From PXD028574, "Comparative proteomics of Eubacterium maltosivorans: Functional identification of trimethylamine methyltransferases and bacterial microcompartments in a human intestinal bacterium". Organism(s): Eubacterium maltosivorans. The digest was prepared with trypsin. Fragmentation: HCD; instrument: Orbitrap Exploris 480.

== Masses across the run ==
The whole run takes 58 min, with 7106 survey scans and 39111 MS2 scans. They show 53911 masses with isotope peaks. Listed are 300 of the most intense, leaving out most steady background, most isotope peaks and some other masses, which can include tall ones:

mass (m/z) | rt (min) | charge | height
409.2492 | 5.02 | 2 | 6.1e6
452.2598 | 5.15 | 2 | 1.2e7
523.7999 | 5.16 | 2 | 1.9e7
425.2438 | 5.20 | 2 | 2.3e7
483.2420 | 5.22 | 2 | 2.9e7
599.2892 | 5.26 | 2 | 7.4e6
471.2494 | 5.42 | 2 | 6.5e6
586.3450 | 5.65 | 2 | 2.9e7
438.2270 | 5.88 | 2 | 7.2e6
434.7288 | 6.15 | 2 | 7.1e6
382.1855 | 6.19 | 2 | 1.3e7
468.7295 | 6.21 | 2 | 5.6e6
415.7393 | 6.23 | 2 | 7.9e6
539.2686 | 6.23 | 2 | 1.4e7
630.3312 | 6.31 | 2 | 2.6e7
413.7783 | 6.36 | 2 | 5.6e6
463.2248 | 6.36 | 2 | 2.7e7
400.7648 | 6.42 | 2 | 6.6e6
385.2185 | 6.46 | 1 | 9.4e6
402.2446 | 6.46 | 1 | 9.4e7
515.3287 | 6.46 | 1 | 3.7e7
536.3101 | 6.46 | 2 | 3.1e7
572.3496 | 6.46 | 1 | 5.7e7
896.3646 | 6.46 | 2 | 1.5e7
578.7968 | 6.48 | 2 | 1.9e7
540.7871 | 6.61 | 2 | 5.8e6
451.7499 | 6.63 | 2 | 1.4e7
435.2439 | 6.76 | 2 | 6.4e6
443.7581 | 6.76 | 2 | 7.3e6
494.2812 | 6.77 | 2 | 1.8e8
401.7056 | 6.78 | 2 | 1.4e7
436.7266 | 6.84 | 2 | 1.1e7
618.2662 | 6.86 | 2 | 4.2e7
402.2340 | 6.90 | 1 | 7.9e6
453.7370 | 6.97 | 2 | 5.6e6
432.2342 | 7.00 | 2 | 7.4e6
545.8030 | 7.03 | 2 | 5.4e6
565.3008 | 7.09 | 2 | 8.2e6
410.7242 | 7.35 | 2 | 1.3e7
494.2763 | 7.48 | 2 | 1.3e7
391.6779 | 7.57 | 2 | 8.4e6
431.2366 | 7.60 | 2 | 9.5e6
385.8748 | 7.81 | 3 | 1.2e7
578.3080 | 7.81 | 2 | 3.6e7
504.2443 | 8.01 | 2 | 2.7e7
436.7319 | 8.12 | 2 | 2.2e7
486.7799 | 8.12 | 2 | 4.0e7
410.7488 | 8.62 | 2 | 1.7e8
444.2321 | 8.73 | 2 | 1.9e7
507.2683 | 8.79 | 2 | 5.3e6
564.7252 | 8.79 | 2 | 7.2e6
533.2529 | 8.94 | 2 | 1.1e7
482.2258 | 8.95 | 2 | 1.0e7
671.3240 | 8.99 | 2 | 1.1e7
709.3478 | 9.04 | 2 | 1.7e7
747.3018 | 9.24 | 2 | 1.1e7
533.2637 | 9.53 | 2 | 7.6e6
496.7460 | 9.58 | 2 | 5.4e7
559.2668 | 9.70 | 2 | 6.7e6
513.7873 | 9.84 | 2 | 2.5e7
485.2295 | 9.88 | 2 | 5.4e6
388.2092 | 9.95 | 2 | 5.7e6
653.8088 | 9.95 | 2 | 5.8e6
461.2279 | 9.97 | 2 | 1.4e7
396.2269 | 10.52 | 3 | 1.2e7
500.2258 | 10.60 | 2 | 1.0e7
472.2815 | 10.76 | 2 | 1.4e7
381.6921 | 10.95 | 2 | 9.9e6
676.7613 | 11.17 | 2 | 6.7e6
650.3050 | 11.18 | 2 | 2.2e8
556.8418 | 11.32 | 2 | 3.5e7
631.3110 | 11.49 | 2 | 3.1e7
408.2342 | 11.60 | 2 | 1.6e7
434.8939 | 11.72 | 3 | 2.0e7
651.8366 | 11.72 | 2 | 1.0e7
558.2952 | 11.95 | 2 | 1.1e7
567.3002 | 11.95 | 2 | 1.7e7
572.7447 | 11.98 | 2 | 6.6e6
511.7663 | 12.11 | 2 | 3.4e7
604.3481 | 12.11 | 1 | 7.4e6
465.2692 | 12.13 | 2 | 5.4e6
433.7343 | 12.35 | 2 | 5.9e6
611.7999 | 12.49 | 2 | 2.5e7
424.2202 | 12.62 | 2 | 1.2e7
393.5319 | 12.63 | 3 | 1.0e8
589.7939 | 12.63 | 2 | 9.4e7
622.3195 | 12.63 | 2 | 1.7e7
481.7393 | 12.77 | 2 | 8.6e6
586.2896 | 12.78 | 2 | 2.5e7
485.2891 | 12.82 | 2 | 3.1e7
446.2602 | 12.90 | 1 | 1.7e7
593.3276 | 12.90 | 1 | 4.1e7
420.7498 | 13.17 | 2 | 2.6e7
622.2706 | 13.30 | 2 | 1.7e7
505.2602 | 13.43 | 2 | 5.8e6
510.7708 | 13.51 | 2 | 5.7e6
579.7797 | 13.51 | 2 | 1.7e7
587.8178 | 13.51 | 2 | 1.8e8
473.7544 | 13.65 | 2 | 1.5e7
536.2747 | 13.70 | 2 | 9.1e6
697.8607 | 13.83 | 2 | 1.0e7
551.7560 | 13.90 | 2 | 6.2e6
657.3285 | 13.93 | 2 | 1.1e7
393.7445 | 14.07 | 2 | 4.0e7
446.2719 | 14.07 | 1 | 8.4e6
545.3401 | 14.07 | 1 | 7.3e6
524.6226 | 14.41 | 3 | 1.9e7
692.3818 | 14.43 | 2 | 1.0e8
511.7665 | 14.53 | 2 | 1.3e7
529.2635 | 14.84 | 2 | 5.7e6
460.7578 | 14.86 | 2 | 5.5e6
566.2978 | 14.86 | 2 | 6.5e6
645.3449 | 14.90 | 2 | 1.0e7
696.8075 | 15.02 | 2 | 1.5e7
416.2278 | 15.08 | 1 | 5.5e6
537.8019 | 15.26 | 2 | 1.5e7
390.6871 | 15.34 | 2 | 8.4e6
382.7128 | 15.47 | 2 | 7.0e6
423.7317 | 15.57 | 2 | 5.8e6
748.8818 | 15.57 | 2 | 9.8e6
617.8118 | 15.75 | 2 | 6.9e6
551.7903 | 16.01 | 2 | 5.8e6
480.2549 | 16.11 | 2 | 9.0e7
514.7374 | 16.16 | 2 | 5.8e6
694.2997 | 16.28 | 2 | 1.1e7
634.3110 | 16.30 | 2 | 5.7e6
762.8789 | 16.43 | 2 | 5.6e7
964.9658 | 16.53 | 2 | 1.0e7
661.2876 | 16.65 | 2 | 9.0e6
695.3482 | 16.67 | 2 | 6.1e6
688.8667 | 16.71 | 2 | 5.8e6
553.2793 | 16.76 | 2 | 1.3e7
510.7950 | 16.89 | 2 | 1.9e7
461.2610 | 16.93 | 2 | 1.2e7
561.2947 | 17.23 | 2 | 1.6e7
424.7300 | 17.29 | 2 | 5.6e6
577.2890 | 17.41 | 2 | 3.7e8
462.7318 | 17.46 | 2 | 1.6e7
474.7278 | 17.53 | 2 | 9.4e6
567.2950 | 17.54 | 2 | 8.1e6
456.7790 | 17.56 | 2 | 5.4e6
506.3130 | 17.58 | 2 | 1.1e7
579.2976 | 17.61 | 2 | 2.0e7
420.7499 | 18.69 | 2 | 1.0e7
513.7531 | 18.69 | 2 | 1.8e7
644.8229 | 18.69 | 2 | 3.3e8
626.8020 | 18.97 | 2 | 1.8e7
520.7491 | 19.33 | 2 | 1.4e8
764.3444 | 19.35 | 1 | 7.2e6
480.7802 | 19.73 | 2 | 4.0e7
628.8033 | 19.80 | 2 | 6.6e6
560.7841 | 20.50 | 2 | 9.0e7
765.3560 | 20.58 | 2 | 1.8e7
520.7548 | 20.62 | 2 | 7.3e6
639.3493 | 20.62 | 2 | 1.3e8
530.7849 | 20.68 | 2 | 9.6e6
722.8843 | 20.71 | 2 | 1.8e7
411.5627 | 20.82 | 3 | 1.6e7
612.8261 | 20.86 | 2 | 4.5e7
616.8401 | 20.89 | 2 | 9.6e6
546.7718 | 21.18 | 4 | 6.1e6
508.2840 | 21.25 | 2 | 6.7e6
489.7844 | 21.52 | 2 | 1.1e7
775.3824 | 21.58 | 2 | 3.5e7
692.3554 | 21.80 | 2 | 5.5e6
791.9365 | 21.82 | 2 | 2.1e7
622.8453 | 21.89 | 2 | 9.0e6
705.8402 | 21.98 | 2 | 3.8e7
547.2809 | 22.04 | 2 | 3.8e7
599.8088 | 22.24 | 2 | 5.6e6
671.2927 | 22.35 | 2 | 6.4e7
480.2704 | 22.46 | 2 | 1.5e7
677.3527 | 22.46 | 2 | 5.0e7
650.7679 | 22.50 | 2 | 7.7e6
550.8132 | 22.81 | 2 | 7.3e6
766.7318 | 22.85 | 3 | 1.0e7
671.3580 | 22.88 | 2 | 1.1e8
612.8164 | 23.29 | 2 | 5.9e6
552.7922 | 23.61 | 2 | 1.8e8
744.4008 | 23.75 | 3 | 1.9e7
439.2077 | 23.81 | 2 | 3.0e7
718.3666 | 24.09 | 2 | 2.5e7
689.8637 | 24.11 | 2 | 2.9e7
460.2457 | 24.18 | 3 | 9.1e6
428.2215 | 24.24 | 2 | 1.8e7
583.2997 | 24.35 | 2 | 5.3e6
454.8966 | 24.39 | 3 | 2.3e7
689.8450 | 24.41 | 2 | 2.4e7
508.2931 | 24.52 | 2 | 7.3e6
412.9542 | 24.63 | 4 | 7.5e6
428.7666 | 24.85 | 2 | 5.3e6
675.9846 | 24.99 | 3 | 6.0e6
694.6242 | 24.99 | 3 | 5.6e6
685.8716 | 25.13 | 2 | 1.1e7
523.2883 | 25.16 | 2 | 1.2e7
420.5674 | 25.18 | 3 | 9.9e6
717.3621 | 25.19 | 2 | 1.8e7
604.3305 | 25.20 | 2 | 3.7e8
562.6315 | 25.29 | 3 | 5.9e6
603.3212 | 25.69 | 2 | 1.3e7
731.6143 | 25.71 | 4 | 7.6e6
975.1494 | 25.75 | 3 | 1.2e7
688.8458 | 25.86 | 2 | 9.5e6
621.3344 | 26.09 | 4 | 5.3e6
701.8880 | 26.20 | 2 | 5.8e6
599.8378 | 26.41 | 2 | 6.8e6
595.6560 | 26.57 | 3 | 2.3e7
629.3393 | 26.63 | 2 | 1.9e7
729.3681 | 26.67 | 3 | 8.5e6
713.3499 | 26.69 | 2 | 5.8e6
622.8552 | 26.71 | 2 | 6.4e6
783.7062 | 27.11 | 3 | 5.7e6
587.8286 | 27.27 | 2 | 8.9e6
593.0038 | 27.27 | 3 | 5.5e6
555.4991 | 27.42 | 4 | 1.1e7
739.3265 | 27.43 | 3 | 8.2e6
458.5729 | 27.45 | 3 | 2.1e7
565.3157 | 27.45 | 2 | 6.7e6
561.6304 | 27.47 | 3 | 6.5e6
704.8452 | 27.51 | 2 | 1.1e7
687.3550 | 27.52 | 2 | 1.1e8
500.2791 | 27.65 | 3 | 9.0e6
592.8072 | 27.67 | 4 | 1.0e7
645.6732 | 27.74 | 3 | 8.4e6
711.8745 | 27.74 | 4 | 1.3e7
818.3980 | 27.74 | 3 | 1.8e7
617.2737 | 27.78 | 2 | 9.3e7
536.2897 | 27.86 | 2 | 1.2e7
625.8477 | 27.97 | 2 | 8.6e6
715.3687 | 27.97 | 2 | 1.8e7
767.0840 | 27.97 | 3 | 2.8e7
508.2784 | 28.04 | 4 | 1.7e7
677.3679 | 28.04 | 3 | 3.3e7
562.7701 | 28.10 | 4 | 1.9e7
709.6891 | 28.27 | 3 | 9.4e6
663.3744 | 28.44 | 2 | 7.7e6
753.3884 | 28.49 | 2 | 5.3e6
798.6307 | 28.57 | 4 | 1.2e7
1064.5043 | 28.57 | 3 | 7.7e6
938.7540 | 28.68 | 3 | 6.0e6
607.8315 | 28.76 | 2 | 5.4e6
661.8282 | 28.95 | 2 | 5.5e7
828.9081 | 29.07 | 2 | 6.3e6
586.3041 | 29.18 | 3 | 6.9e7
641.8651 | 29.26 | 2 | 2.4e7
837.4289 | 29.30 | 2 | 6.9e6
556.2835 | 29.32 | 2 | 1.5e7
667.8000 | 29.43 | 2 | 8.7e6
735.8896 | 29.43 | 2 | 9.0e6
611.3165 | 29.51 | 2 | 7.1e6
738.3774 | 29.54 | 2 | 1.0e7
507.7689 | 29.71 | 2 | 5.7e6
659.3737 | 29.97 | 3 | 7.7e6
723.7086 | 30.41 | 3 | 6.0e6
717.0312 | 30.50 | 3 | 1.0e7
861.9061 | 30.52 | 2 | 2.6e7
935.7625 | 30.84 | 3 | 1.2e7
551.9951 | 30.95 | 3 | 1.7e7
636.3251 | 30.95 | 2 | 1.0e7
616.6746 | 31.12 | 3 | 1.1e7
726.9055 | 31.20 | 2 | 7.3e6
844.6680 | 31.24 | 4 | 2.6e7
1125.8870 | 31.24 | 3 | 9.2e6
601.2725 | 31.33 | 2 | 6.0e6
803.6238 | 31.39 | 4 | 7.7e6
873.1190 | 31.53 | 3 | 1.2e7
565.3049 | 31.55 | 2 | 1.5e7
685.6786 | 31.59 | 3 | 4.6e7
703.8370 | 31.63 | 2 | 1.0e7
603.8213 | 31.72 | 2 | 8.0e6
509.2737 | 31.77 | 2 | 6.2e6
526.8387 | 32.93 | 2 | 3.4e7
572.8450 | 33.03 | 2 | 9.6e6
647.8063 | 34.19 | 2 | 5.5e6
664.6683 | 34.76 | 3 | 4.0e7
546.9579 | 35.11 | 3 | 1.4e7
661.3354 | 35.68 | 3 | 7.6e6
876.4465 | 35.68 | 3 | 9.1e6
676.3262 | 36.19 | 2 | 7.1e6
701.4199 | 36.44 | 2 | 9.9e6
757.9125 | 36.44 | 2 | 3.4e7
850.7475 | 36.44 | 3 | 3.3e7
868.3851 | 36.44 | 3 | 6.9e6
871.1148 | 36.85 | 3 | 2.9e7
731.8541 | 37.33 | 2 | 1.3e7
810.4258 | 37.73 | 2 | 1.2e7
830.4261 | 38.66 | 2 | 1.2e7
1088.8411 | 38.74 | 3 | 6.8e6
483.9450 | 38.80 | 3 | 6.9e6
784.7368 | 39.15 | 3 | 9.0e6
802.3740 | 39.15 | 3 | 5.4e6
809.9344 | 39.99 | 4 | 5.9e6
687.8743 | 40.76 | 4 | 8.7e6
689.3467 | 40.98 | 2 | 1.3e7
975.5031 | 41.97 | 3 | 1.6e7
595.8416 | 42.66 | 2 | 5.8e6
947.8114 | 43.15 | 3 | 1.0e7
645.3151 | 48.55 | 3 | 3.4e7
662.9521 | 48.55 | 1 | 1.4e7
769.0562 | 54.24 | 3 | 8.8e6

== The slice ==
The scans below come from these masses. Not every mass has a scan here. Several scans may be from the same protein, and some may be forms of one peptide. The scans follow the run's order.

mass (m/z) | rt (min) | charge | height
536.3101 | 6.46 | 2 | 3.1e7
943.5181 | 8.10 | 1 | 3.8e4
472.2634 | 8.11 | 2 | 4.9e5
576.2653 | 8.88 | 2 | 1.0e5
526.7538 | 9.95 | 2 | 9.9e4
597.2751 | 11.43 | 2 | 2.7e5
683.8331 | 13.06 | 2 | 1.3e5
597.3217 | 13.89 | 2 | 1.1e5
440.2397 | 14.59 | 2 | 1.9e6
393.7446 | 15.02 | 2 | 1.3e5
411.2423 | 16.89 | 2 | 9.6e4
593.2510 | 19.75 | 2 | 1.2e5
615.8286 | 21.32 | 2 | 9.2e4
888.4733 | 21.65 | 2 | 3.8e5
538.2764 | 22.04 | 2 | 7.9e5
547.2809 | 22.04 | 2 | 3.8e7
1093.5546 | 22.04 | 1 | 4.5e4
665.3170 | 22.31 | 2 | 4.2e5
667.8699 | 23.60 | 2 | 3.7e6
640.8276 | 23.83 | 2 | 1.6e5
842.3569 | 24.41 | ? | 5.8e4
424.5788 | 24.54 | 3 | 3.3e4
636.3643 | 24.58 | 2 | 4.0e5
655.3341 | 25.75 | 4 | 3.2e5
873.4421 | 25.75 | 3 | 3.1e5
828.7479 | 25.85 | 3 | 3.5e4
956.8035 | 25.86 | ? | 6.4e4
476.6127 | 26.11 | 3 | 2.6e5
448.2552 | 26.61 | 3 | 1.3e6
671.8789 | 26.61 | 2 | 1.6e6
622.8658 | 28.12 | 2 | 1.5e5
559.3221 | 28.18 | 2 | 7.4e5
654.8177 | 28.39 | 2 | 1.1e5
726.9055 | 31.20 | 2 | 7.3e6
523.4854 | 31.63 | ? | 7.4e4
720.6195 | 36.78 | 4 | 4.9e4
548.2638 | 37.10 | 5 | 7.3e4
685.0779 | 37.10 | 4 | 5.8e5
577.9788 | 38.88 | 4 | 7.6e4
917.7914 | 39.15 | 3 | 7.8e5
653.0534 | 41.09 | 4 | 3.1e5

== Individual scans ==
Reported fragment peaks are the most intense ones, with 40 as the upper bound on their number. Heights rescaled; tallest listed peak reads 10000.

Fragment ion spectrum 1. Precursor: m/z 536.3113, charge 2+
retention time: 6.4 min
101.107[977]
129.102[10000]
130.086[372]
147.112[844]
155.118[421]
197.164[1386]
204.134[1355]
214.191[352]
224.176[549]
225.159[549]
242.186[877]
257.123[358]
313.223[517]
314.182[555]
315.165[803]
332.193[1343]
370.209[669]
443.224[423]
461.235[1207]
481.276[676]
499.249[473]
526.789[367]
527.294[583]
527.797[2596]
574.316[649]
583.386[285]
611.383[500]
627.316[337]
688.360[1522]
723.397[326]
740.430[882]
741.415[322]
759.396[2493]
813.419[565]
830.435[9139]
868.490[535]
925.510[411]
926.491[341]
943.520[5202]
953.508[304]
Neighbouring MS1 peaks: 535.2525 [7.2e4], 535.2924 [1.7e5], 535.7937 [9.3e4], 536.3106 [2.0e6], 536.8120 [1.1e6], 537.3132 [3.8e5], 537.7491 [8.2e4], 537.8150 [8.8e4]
Peptide: KLAANIEQGK
Est. probability: 99%
Source protein: Rubrerythrin family protein (CPZ25_016520, A0A4P9CB56)
What each peak is:
129.102,y1-H2O
830.435,y8
943.520,y9
527.797,parent-NH3 2+
759.396,y7
688.360,y6
204.134,y2
332.193,y3
461.235,y4
101.107,a1
740.430,b7
242.186,b2
147.112,y1
315.165,y3-NH3
481.276,b5-NH3
370.209,internal LAAN
574.316,y5
314.182,y3-H2O
224.176,b2-H2O
225.159,b2-NH3
868.490,b8
313.223,b3
611.383,b6
443.224,y4-H2O
925.510,b9
130.086,y1-NH3
257.123,internal AAN
214.191,a2
926.491,y9-NH3
723.397,b7-NH3

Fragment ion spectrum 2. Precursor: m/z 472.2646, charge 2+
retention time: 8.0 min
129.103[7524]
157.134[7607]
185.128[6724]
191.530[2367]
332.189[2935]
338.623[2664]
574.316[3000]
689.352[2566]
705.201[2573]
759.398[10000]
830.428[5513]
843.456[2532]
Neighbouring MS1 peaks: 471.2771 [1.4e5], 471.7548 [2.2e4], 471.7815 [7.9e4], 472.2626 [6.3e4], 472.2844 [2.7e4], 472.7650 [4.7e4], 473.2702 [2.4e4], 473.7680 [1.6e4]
Against scan 1, this peptide measures about 128.09 Da lighter. The peaks in common include scan 1's y3, y5, y7 and y8. Shifted by that mass: that scan's b3 to 185.128 (b2 here).
Peptide: LAANIEQGK
Est. probability: 99%
Source protein: Rubrerythrin family protein (CPZ25_016520, A0A4P9CB56)
What each peak is:
759.398,y7
157.134,a2
129.103,y1-H2O
185.128,b2
830.428,y8
574.316,y5
332.189,y3

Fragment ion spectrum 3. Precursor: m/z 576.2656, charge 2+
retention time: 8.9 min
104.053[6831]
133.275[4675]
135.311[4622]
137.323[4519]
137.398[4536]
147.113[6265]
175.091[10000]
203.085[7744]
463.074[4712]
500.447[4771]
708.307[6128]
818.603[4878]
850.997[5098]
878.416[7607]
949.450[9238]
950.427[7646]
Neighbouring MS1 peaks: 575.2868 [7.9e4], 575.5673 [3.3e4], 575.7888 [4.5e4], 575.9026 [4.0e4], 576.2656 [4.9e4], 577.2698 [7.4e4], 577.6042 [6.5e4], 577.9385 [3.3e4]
Peptide: MAAGIDTSEEK
Est. probability: 90%
Source protein: Trimethylamine methyltransferase (CPZ25_013025, A0A4V1GM65)
What each peak is:
175.091,a2
949.450,y9
203.085,b2
878.416,y8
104.053,Imm-M
147.113,y1
708.307,y6

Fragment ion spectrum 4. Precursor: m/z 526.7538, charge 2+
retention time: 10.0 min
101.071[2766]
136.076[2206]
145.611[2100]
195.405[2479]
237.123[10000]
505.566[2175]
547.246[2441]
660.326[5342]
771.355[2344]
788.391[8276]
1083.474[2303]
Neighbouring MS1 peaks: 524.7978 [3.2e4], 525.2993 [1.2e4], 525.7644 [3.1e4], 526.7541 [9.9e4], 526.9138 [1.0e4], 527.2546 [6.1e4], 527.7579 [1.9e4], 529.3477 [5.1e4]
Peptide: TYQLEENR
Est. probability: 90%
Source protein: N-acetyltransferase (CPZ25_003775, A0A4P9C797)
What each peak is:
237.123,a2
788.391,y6
660.326,y5
101.071,Imm-Q
547.246,y4
771.355,y6-NH3
136.076,Imm-Y

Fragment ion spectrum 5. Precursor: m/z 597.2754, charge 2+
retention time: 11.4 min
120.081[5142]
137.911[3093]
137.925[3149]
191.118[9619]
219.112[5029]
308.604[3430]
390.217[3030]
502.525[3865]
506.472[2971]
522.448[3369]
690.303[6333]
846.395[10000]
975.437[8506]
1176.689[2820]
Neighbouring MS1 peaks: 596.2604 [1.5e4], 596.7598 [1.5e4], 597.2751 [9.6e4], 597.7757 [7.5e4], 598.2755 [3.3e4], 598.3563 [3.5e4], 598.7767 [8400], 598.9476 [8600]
Peptide: AFEGVEEQER
Est. probability: 90%
Source protein: Trimethylamine methyltransferase (CPZ25_013025, A0A4V1GM65)
What each peak is:
846.395,y7
191.118,a2
975.437,y8
690.303,y5
120.081,Imm-F
219.112,b2

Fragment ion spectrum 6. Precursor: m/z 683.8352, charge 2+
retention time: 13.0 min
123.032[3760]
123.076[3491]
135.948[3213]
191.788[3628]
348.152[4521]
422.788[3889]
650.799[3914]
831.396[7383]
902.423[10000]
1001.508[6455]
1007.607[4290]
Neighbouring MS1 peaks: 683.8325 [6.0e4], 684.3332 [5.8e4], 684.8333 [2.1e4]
Peptide: YTTVADNENALR
Est. probability: 90%
Source protein: Radical SAM protein (CPZ25_011300, A0A4P9C8P8)
What each peak is:
902.423,y8
831.396,y7
1001.508,y9
348.152,b3-H2O

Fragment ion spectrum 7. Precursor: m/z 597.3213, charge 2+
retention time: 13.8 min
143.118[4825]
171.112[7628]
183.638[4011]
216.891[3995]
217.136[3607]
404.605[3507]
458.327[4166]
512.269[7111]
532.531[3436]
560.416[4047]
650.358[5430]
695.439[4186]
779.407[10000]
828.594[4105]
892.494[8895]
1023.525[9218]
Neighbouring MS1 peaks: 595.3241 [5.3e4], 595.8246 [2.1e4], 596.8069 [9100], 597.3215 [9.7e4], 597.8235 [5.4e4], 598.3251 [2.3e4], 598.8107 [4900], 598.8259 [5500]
Peptide: AVMIESPYKR
Est. probability: 90%
Source protein: Arginine biosynthesis bifunctional protein ArgJ (argJ, A0A4P9C6S4)
What each peak is:
779.407,y6
1023.525,y8
892.494,y7
171.112,b2
512.269,y8 2+
650.358,y5
143.118,a2

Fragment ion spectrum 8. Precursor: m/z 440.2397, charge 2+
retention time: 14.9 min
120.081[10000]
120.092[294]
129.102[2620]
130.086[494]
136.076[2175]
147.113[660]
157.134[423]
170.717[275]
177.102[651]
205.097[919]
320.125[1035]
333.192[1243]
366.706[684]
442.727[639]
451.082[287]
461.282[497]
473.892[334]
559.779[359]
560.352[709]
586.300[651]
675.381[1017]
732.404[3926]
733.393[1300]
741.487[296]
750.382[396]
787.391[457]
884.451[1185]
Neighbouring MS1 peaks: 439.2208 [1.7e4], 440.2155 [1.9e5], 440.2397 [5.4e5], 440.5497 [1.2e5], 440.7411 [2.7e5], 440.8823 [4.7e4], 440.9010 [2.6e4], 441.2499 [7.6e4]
Peptide: FGDVKWK
Est. probability: 99%
Source protein: Rubrerythrin family protein (CPZ25_016520, A0A4P9CB56)
What each peak is:
120.081,Imm-F
732.404,y6
129.102,y1-H2O
333.192,y2
320.125,b3
675.381,y5
205.097,b2
560.352,y4
366.706,y6 2+
147.113,y1
177.102,a2
461.282,y3
130.086,y1-NH3

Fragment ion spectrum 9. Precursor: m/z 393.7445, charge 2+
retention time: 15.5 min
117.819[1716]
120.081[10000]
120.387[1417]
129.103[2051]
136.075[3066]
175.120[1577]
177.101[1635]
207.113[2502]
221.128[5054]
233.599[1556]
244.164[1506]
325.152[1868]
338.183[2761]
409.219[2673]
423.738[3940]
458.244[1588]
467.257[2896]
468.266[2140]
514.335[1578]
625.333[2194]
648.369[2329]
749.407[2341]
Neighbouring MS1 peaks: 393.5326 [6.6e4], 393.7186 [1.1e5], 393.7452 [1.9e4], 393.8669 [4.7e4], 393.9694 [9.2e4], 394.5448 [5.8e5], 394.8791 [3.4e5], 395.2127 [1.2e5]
Peptide: not identified

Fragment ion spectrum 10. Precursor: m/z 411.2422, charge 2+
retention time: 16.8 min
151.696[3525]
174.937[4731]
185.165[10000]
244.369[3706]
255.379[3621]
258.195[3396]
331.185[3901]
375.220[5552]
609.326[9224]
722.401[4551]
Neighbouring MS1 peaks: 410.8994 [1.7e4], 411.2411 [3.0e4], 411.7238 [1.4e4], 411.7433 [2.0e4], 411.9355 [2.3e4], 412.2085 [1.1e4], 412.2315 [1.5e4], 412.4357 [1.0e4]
Peptide: VISFVEK
Est. probability: 75%
Next best: something else, 25%
Source protein: XRE family transcriptional regulator (CPZ25_006885, A0A4P9C6M6), if the peptide is right
What each peak is:
185.165,a2
609.326,y5
375.220,y3
722.401,y6

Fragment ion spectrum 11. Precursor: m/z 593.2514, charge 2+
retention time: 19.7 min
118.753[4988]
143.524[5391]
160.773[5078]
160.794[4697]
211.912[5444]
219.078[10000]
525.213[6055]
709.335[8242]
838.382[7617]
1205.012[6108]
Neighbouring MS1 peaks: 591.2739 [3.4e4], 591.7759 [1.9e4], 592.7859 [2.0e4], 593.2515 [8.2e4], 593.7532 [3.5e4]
Peptide: DMTEALTC[Propionamide]CK
Est. probability: 40%
Next best: something else, 60%
Source protein: Class II aldolase/adducin family protein (CPZ25_015175, A0A4P9CCZ1), if the peptide is right
What each peak is:
219.078,a2
709.335,y6
838.382,y7
525.213,y4

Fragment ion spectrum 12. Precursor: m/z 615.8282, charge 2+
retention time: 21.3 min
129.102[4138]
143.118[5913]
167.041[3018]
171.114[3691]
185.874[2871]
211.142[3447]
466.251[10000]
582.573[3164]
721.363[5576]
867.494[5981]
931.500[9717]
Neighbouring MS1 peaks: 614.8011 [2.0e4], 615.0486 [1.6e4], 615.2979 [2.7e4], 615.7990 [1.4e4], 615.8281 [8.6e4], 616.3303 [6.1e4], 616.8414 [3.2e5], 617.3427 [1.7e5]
Peptide: GLEPILQM[Oxidation]TGR
Est. probability: 90%
Source protein: Methylenetetrahydrofolate reductase (CPZ25_011925, A0A4P9C984)
What each peak is:
466.251,y8 2+
931.500,y8
143.118,a2
721.363,y6
171.114,b2
211.142,internal PI

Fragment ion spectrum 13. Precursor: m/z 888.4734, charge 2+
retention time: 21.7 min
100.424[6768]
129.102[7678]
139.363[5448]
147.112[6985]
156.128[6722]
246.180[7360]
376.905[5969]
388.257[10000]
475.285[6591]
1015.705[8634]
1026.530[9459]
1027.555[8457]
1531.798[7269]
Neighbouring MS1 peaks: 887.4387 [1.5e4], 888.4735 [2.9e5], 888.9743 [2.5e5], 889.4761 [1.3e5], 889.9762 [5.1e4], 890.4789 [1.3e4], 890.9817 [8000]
Peptide: GRVQGVNVTDFQSAAVK
Est. probability: 90%
Source protein: Methylenetetrahydrofolate reductase (CPZ25_011925, A0A4P9C984)
What each peak is:
388.257,y4
1026.530,b10
129.102,y1-H2O
246.180,y2
147.112,y1
475.285,y5

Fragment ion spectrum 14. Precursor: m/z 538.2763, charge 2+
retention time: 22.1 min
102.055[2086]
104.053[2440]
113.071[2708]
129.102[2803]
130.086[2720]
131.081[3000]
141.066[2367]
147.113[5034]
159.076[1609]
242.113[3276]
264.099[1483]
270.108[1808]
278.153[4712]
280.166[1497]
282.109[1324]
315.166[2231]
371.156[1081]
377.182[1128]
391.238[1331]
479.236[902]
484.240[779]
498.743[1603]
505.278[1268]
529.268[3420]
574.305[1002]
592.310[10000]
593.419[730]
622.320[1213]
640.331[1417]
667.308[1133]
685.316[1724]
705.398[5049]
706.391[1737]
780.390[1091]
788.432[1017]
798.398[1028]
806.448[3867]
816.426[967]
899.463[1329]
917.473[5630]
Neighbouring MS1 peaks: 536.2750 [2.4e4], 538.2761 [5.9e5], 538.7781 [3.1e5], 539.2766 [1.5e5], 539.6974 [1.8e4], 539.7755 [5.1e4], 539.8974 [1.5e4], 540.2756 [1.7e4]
Peptide: GTE[Dehydrated]TLSNLMK
Est. probability: 65%
Next best: GTET[Dehydrated]LSNLMK, 25%
Source protein: Rubrerythrin family protein (CPZ25_016520, A0A4P9CB56)
What each peak is, assuming the first:
592.310,y5
917.473,y8
705.398,y6
147.113,y1
278.153,y2
806.448,y7
529.268,parent-H2O 2+
242.113,a3
131.081,a2
129.102,y1-H2O
130.086,y1-NH3
104.053,Imm-M
141.066,b2-H2O
315.166,internal LSN
270.108,b3
685.316,b7
159.076,b2
391.238,y3
899.463,y8-H2O
505.278,y4
667.308,b7-H2O
780.390,b8-H2O
371.156,b4
798.398,b8
788.432,y7-H2O
574.305,y5-H2O
484.240,b5

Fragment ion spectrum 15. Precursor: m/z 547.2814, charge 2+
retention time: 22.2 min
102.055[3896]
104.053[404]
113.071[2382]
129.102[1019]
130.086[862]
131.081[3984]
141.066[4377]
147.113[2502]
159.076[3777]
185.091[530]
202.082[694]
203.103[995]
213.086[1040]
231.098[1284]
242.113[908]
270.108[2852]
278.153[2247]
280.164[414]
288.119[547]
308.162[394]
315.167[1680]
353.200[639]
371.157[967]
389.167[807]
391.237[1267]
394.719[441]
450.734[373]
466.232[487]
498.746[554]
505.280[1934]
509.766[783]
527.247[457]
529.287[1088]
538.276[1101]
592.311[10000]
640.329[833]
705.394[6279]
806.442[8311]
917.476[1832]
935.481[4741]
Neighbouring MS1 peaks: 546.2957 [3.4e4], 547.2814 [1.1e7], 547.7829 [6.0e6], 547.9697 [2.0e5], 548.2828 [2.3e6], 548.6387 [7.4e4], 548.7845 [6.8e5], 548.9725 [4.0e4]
Peptide: GTETLSNLMK
Est. probability: 99%
Source protein: Rubrerythrin family protein (CPZ25_016520, A0A4P9CB56)
What each peak is:
592.311,y5
806.442,y7
705.394,y6
935.481,y8
141.066,b2-H2O
131.081,a2
102.055,Imm-E
159.076,b2
270.108,b3-H2O
147.113,y1
278.153,y2
505.280,y4
917.476,y8-H2O
315.167,internal LSN
231.098,internal TE
391.237,y3
538.276,parent-H2O 2+
213.086,internal TE-H2O
129.102,y1-H2O
203.103,internal TE-CO
371.157,b4-H2O
130.086,y1-NH3
389.167,b4
509.766,y9-H2O 2+
202.082,internal SN
353.200,y6 2+
288.119,b3
394.719,y7-H2O 2+
104.053,Imm-M

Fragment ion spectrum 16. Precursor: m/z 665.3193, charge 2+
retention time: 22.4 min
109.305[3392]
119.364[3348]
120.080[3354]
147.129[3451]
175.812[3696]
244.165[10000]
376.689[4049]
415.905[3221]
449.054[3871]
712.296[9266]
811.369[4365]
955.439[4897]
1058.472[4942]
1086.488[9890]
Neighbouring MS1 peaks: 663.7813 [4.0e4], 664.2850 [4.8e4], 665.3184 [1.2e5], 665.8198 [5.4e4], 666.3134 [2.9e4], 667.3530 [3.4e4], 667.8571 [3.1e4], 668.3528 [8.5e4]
Peptide: MYREEFVMPK
Est. probability: 60%
Next best: something else, 40%
Source protein: Trimethylamine methyltransferase (CPZ25_013025, A0A4V1GM65), if the peptide is right
What each peak is:
244.165,y2
1086.488,b8
955.439,b7
120.080,Imm-F

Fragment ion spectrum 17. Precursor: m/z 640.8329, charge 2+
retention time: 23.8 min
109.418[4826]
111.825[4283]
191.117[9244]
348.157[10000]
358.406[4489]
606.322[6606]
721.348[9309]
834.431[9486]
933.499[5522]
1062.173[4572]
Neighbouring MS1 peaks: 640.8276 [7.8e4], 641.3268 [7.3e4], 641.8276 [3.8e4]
Peptide: AFEVIDGSSLSR
Est. probability: 90%
Source protein: D-alanine--D-alanine ligase (ddl, A0A4P9CAF5)
What each peak is:
348.157,b3
834.431,y8
721.348,y7
191.117,a2
606.322,y6
933.499,y9

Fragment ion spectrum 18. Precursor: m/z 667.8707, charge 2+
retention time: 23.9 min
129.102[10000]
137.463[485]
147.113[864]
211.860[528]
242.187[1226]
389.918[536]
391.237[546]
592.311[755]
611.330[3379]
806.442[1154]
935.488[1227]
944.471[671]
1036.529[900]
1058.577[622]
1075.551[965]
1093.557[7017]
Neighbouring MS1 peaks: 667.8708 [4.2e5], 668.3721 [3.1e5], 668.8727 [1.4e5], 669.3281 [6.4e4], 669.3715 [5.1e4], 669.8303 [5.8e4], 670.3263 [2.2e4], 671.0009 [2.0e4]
Relative to scan 15, the neutral mass is about 241.18 Da heavier. Recurring here: that scan's y1, y3, y5, y7 and y8.
Peptide: LKGTETLSNLMK
Est. probability: 99%
Source protein: Rubrerythrin family protein (CPZ25_016520, A0A4P9CB56)
What each peak is:
129.102,y1-H2O
1093.557,y10
611.330,y11 2+
935.488,y8
242.187,b2
806.442,y7
1075.551,y10-H2O
1036.529,y9
147.113,y1
592.311,y5
391.237,y3

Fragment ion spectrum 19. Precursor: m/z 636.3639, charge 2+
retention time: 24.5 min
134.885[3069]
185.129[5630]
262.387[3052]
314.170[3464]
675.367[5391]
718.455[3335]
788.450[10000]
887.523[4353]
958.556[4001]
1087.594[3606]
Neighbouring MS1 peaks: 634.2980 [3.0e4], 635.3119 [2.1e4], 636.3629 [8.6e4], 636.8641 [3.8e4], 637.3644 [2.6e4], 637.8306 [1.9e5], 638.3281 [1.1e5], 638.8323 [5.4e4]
Peptide: LAEAVIETIGQK
Est. probability: 90%
Source protein: Class II aldolase/adducin family protein (CPZ25_015175, A0A4P9CCZ1)
What each peak is:
788.450,y7
185.129,b2
675.367,y6
887.523,y8
958.556,y9
1087.594,y10
314.170,b3

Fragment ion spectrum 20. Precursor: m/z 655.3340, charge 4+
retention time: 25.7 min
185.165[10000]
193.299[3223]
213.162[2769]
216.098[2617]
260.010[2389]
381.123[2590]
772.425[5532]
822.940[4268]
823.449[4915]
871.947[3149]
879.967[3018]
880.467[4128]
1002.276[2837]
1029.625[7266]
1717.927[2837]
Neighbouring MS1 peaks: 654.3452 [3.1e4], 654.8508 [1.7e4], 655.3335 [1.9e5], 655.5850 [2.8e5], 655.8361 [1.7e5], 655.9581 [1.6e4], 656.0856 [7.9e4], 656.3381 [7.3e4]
Peptide: VLTDENSTNTGDNEVGIIDDLKKK
Est. probability: 60%
Next best: something else, 40%
Source protein: Colicin import membrane protein (CPZ25_010640, A0A4P9C8M1), if the peptide is right
What each peak is:
185.165,a2
1029.625,y9
772.425,y14 2+
823.449,y15 2+ 13C
822.940,y15 2+
880.467,y16 2+ 13C
879.967,y16 2+
213.162,b2
216.098,internal TN

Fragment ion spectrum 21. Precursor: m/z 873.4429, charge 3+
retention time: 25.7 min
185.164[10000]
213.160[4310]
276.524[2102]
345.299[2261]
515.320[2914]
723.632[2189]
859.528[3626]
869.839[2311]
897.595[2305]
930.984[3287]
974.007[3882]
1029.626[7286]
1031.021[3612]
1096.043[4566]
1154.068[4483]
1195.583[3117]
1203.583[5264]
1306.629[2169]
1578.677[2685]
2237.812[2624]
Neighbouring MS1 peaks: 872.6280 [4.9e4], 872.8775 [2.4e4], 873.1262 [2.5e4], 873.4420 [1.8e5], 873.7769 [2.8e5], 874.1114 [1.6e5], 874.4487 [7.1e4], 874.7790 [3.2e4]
Peptide: VLTDENSTNTGDNEVGIIDDLKKK
Est. probability: 60%
Next best: something else, 40%
Source protein: Colicin import membrane protein (CPZ25_010640, A0A4P9C8M1), if the peptide is right
What each peak is:
185.164,a2
1029.626,y9
1203.583,y22 2+
213.160,b2
974.007,y18 2+
859.528,y7
1031.021,y19 2+
515.320,y9 2+

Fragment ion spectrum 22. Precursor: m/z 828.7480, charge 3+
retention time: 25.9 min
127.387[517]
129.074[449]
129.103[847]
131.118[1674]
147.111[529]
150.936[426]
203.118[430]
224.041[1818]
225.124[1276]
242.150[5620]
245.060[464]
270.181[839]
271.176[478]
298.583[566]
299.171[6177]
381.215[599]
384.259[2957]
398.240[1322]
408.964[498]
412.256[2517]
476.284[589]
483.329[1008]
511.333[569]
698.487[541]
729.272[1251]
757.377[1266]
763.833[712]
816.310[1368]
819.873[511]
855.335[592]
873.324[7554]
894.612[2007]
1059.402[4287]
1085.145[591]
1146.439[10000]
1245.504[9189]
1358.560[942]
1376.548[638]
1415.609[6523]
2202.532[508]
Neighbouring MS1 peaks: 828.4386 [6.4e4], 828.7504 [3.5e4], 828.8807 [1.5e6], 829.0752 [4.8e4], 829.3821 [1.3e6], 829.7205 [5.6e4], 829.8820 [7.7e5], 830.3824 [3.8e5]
Peptide: none found

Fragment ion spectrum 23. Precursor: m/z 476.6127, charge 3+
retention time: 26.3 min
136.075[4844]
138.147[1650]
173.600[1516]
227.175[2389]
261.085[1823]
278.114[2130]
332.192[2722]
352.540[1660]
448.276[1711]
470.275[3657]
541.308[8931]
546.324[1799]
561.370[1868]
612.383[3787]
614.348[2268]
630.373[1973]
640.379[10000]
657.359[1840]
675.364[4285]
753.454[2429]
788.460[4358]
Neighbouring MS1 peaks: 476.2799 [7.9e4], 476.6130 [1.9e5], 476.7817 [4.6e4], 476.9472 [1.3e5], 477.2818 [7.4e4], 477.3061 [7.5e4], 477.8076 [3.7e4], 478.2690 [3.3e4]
Compared with scan 19, this peptide measures about 156.10 Da heavier. Shared peaks include that scan's y6 and y7. Moved by the same mass: scan 19's b3 to 470.275 (b4 here).
Peptide: RLAEAVIETIGQK
Est. probability: 99%
Source protein: Class II aldolase/adducin family protein (CPZ25_015175, A0A4P9CCZ1)
What each peak is:
640.379,b6
541.308,b5
788.460,y7
675.364,y6
612.383,a6
470.275,b4
332.192,y3
753.454,b7
657.359,y6-H2O
546.324,y5

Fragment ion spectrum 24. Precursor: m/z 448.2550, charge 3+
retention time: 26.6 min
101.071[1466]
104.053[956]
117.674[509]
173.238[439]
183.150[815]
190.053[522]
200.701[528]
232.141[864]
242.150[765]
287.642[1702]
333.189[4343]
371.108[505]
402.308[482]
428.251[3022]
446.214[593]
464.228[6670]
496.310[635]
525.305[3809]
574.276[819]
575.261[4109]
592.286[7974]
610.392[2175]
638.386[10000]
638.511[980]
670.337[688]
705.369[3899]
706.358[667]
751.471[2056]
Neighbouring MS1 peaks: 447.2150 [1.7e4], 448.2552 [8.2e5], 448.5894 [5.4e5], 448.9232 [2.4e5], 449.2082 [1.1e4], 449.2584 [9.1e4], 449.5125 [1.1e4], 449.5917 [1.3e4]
Peptide: KGLEPILQMTGR
Est. probability: 99%
Source protein: Methylenetetrahydrofolate reductase (CPZ25_011925, A0A4P9C984)
What each peak is:
638.386,b6
592.286,y5
464.228,y4
333.189,y3
575.261,y5-NH3
705.369,y6
525.305,b5
428.251,b4
610.392,a6
751.471,b7
287.642,y5-H2O 2+
101.071,Imm-Q
104.053,Imm-M
232.141,y2
574.276,y5-H2O
242.150,internal LQ
446.214,y4-H2O

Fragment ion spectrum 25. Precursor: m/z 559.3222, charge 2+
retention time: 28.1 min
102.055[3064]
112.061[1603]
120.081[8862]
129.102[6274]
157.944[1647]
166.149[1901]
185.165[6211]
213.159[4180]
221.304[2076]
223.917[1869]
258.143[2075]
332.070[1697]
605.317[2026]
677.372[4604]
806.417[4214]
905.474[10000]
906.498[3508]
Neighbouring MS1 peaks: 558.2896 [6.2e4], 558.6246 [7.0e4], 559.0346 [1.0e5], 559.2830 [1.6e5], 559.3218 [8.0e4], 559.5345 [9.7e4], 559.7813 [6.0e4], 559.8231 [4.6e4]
Peptide: IVVEGFLNAR
Est. probability: 90%
Source protein: D-alanine--D-alanine ligase (ddl, A0A4P9CAF5)
What each peak is:
905.474,y8
120.081,Imm-F
185.165,a2
677.372,y6
806.417,y7
213.159,b2
102.055,Imm-E

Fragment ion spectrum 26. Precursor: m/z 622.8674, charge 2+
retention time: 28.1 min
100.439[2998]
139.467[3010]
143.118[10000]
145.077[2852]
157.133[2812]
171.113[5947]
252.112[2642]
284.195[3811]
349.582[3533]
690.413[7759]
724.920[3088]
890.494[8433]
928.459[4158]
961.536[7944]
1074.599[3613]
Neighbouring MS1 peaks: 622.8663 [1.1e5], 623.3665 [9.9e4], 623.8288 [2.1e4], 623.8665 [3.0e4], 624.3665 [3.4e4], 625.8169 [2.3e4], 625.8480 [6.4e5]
Peptide: AVLAAEPLYGLK
Est. probability: 90%
Source protein: Peptidase S58 family protein (CPZ25_009640, A0A2A5T8F0)
What each peak is:
143.118,a2
890.494,y8
961.536,y9
690.413,y6
171.113,b2
284.195,b3
1074.599,y10

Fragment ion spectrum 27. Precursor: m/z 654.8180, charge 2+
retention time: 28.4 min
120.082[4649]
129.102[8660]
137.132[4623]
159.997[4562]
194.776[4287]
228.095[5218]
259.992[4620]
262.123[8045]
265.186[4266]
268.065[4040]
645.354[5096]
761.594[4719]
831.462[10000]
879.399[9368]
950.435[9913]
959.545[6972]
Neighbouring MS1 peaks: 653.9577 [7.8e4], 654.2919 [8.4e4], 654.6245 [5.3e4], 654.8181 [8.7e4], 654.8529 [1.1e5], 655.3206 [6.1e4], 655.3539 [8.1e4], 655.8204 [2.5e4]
Peptide: ASSLAMCVELER
Est. probability: 90%
Source protein: Methylenetetrahydrofolate reductase (CPZ25_011925, A0A4P9C984)
What each peak is:
950.435,y8
879.399,y7
228.095,b3-H2O
645.354,y5

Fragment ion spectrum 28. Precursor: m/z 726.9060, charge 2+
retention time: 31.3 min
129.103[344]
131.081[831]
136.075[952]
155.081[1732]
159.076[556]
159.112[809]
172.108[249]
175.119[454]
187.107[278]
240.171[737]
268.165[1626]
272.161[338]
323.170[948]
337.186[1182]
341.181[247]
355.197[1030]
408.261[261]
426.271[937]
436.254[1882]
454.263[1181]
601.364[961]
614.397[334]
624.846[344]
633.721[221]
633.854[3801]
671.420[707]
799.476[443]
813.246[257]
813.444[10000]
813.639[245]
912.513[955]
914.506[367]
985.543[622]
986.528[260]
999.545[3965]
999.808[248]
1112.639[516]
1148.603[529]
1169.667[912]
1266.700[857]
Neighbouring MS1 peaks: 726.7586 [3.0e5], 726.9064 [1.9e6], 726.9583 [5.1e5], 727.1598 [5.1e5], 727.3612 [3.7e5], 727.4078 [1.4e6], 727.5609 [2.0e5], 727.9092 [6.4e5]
Peptide: SVPGISVPDALIER
Est. probability: 99%
Source protein: Methylenetetrahydrofolate reductase (CPZ25_011925, A0A4P9C984)
What each peak is:
813.444,y7
999.545,y9
633.854,y12 2+
436.254,b5-H2O
155.081,internal PG
268.165,internal PGI
454.263,b5
355.197,internal PGIS
601.364,y5
912.513,y8
323.170,b4-H2O
426.271,a5
1266.700,y12
159.112,a2
1112.639,y10
175.119,y1
624.846,y12-H2O 2+
187.107,b2
341.181,b4
Further peaks fit a co-eluting peptide: SALANAENNHNMDPEKLYIDQIYADQGPTLKR/5 at m/z 726.76, with b2 159.076, b3 272.161, y5 614.397, y6 671.420, y7 799.476, y8 914.506, y9 985.543, y10 1148.603

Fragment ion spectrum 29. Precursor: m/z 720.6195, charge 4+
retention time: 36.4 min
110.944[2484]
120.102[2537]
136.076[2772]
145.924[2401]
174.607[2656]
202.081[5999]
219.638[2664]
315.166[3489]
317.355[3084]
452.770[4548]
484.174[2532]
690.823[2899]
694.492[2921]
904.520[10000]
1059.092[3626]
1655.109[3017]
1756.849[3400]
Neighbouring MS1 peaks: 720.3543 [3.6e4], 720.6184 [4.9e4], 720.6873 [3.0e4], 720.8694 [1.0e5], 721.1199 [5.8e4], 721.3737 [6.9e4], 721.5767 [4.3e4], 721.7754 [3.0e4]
Peptide: SNLLNAAAGEKEEWADLYPAFAATAKK
Est. probability: 60%
Next best: something else, 40%
Source protein: Rubrerythrin family protein (CPZ25_016520, A0A4P9CB56), if the peptide is right
What each peak is:
904.520,y9
202.081,b2
452.770,y9 2+
315.166,b3
136.076,Imm-Y

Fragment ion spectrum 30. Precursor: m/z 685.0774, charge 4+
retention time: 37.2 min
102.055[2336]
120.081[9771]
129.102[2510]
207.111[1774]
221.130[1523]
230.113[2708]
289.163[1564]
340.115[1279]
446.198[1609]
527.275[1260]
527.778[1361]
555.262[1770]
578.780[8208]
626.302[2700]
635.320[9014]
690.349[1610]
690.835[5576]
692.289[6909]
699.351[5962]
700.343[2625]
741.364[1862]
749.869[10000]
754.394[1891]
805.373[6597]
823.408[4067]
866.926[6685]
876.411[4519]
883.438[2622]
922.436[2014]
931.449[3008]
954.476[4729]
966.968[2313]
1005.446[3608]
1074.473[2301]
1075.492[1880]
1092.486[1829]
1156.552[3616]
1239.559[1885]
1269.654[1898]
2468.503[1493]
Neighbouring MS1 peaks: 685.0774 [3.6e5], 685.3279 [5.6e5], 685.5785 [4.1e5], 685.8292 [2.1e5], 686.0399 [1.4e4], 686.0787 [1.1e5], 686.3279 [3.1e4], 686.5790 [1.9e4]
Peptide: KEGFDDIAESFTQICVAEKAHENR
Est. probability: 99%
Source protein: Rubrerythrin family protein (CPZ25_016520, A0A4P9CB56)
What each peak is:
749.869,y13 2+
120.081,Imm-F
635.320,y11 2+
578.780,y10 2+
692.289,b6
866.926,y15 2+
805.373,b7
699.351,y12 2+
690.835,y12-NH3 2+
954.476,y8
876.411,b8
823.408,y14 2+
1156.552,y10
1005.446,b9
931.449,y16 2+
230.113,internal TQ
626.302,y5
883.438,y7
102.055,Imm-E
966.968,y17 2+
1074.473,b10-H2O
922.436,y16-H2O 2+
1269.654,y11
754.394,y6
1239.559,b11
741.364,y13-NH3 2+
1092.486,b10
555.262,y4
690.349,y12-H2O 2+
289.163,y2
527.778,y9 2+ 13C
527.275,y9 2+

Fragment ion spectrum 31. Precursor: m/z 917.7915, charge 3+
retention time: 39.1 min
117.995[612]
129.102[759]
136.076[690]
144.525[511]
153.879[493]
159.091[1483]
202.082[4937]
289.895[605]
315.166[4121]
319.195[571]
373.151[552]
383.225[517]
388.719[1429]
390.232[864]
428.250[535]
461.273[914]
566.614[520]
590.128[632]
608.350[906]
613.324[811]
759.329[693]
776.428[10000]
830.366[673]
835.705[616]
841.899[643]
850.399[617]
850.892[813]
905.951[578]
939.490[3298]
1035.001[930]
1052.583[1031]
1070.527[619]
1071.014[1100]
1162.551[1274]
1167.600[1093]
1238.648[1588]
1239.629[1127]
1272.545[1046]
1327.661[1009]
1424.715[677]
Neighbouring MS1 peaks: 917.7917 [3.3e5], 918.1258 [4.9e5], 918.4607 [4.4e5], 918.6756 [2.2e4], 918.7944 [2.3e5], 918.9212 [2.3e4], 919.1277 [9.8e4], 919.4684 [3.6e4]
Peptide: SNLLNAAAGEKEEWADLYPAFAATAK
Est. probability: 99%
Source protein: Rubrerythrin family protein (CPZ25_016520, A0A4P9CB56)
What each peak is:
776.428,y8
202.082,b2
315.166,b3
939.490,y9
1238.648,y12
159.091,Imm-W
388.719,y8 2+
1162.551,y22 2+
1167.600,y11
1052.583,y10
1327.661,b13
461.273,y5
608.350,y6
390.232,y4
613.324,b6
129.102,y1-H2O
136.076,Imm-Y
1424.715,y13
841.899,y15 2+
850.399,b16 2+
905.951,y16 2+
319.195,y3
373.151,internal WAD
428.250,b4

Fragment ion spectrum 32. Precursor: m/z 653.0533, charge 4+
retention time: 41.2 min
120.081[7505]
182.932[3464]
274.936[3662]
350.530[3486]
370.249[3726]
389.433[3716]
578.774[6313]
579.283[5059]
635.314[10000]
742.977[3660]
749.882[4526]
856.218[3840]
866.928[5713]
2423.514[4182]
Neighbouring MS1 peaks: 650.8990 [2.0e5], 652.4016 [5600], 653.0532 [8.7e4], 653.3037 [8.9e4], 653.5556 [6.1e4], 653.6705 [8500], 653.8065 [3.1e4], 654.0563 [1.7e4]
Compared with scan 30, this peptide measures about 128.10 Da lighter. The peaks in common include that scan's y10 2+, y11 2+, y13 2+ and y15 2+.
Peptide: EGFDDIAESFTQICVAEKAHENR
Est. probability: 60%
Next best: something else, 40%
Source protein: Rubrerythrin family protein (CPZ25_016520, A0A4P9CB56), if the peptide is right
What each peak is:
635.314,y11 2+
120.081,Imm-F
578.774,y10 2+
866.928,y15 2+
749.882,y13 2+

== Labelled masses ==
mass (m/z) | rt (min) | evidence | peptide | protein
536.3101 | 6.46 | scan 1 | KLAANIEQGK | Rubrerythrin family protein (A0A4P9CB56)
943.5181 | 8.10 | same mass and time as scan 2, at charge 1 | LAANIEQGK | Rubrerythrin family protein (A0A4P9CB56)
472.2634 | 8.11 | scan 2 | LAANIEQGK | Rubrerythrin family protein (A0A4P9CB56)
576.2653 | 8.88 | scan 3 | MAAGIDTSEEK | Trimethylamine methyltransferase (A0A4V1GM65)
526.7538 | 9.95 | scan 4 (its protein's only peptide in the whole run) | TYQLEENR | N-acetyltransferase (A0A4P9C797) (rests on one peptide)
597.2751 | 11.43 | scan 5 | AFEGVEEQER | Trimethylamine methyltransferase (A0A4V1GM65)
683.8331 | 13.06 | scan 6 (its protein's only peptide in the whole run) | YTTVADNENALR | Radical SAM protein (A0A4P9C8P8) (rests on one peptide)
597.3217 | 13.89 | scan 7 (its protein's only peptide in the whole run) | AVMIESPYKR | argJ (rests on one peptide)
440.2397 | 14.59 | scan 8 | FGDVKWK | Rubrerythrin family protein (A0A4P9CB56)
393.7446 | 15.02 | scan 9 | unassigned | -
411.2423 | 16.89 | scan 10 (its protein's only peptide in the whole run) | VISFVEK (uncertain) | XRE family transcriptional regulator (A0A4P9C6M6), if the peptide is right (rests on one peptide)
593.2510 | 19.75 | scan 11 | DMTEALTC[Propionamide]CK (only a guess) | Class II aldolase/adducin family protein (A0A4P9CCZ1), if the peptide is right
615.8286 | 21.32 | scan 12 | GLEPILQM[Oxidation]TGR | Methylenetetrahydrofolate reductase (A0A4P9C984)
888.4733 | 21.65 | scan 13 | GRVQGVNVTDFQSAAVK | Methylenetetrahydrofolate reductase (A0A4P9C984)
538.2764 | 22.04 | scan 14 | GTE[Dehydrated]TLSNLMK (site uncertain) | Rubrerythrin family protein (A0A4P9CB56)
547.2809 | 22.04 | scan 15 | GTETLSNLMK | Rubrerythrin family protein (A0A4P9CB56)
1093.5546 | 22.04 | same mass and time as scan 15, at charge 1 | GTETLSNLMK | Rubrerythrin family protein (A0A4P9CB56)
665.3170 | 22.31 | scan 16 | MYREEFVMPK (uncertain) | Trimethylamine methyltransferase (A0A4V1GM65), if the peptide is right
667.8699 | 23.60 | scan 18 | LKGTETLSNLMK | Rubrerythrin family protein (A0A4P9CB56)
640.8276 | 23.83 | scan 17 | AFEVIDGSSLSR | ddl
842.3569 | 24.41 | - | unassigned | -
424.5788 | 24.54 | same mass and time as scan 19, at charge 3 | LAEAVIETIGQK | Class II aldolase/adducin family protein (A0A4P9CCZ1)
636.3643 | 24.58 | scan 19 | LAEAVIETIGQK | Class II aldolase/adducin family protein (A0A4P9CCZ1)
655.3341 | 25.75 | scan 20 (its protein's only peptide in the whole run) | VLTDENSTNTGDNEVGIIDDLKKK (uncertain) | Colicin import membrane protein (A0A4P9C8M1), if the peptide is right (rests on one peptide)
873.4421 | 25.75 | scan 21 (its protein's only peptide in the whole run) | VLTDENSTNTGDNEVGIIDDLKKK (uncertain) | Colicin import membrane protein (A0A4P9C8M1), if the peptide is right (rests on one peptide)
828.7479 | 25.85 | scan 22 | unassigned | -
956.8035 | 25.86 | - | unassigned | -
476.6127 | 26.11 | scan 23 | RLAEAVIETIGQK | Class II aldolase/adducin family protein (A0A4P9CCZ1)
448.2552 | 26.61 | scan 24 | KGLEPILQMTGR | Methylenetetrahydrofolate reductase (A0A4P9C984)
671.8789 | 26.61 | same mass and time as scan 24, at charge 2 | KGLEPILQMTGR | Methylenetetrahydrofolate reductase (A0A4P9C984)
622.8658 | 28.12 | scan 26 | AVLAAEPLYGLK | Peptidase S58 family protein (A0A2A5T8F0)
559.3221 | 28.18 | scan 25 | IVVEGFLNAR | ddl
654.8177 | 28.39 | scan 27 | ASSLAMCVELER | Methylenetetrahydrofolate reductase (A0A4P9C984)
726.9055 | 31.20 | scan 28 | SVPGISVPDALIER | Methylenetetrahydrofolate reductase (A0A4P9C984)
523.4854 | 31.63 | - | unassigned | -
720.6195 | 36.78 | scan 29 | SNLLNAAAGEKEEWADLYPAFAATAKK (uncertain) | Rubrerythrin family protein (A0A4P9CB56), if the peptide is right
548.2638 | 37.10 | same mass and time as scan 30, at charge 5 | KEGFDDIAESFTQICVAEKAHENR | Rubrerythrin family protein (A0A4P9CB56)
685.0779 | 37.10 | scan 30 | KEGFDDIAESFTQICVAEKAHENR | Rubrerythrin family protein (A0A4P9CB56)
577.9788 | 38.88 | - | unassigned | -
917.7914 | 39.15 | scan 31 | SNLLNAAAGEKEEWADLYPAFAATAK | Rubrerythrin family protein (A0A4P9CB56)
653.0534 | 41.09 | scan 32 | EGFDDIAESFTQICVAEKAHENR (uncertain) | Rubrerythrin family protein (A0A4P9CB56), if the peptide is right

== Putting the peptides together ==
- Scans 1, 2, 8, 14, 15, 18, 30 and 31: 7 peptides of Rubrerythrin family protein (CPZ25_016520, A0A4P9CB56). These scans cover residues 4-15, 91-140, 143-152 and 157-163 of its 197 residues. Scans 29 and 32 may belong here too.
- Scans 3 and 5: 2 peptides of Trimethylamine methyltransferase (CPZ25_013025, A0A4V1GM65). These scans cover residues 186-195 and 378-388 of its 478 residues. Scan 16 may belong here too.
- Scans 12, 13, 24, 27 and 28: 5 peptides of Methylenetetrahydrofolate reductase (CPZ25_011925, A0A4P9C984). These scans cover residues 44-84 and 232-245 of its 296 residues.
- Scans 17 and 25: 2 peptides of D-alanine--D-alanine ligase (ddl, A0A4P9CAF5). These scans cover residues 368-377 and 440-451 of its 509 residues.
- Scans 19 and 23: 2 peptides of Class II aldolase/adducin family protein (CPZ25_015175, A0A4P9CCZ1). These scans cover residues 139-151 of its 220 residues. Scan 11 may belong here too.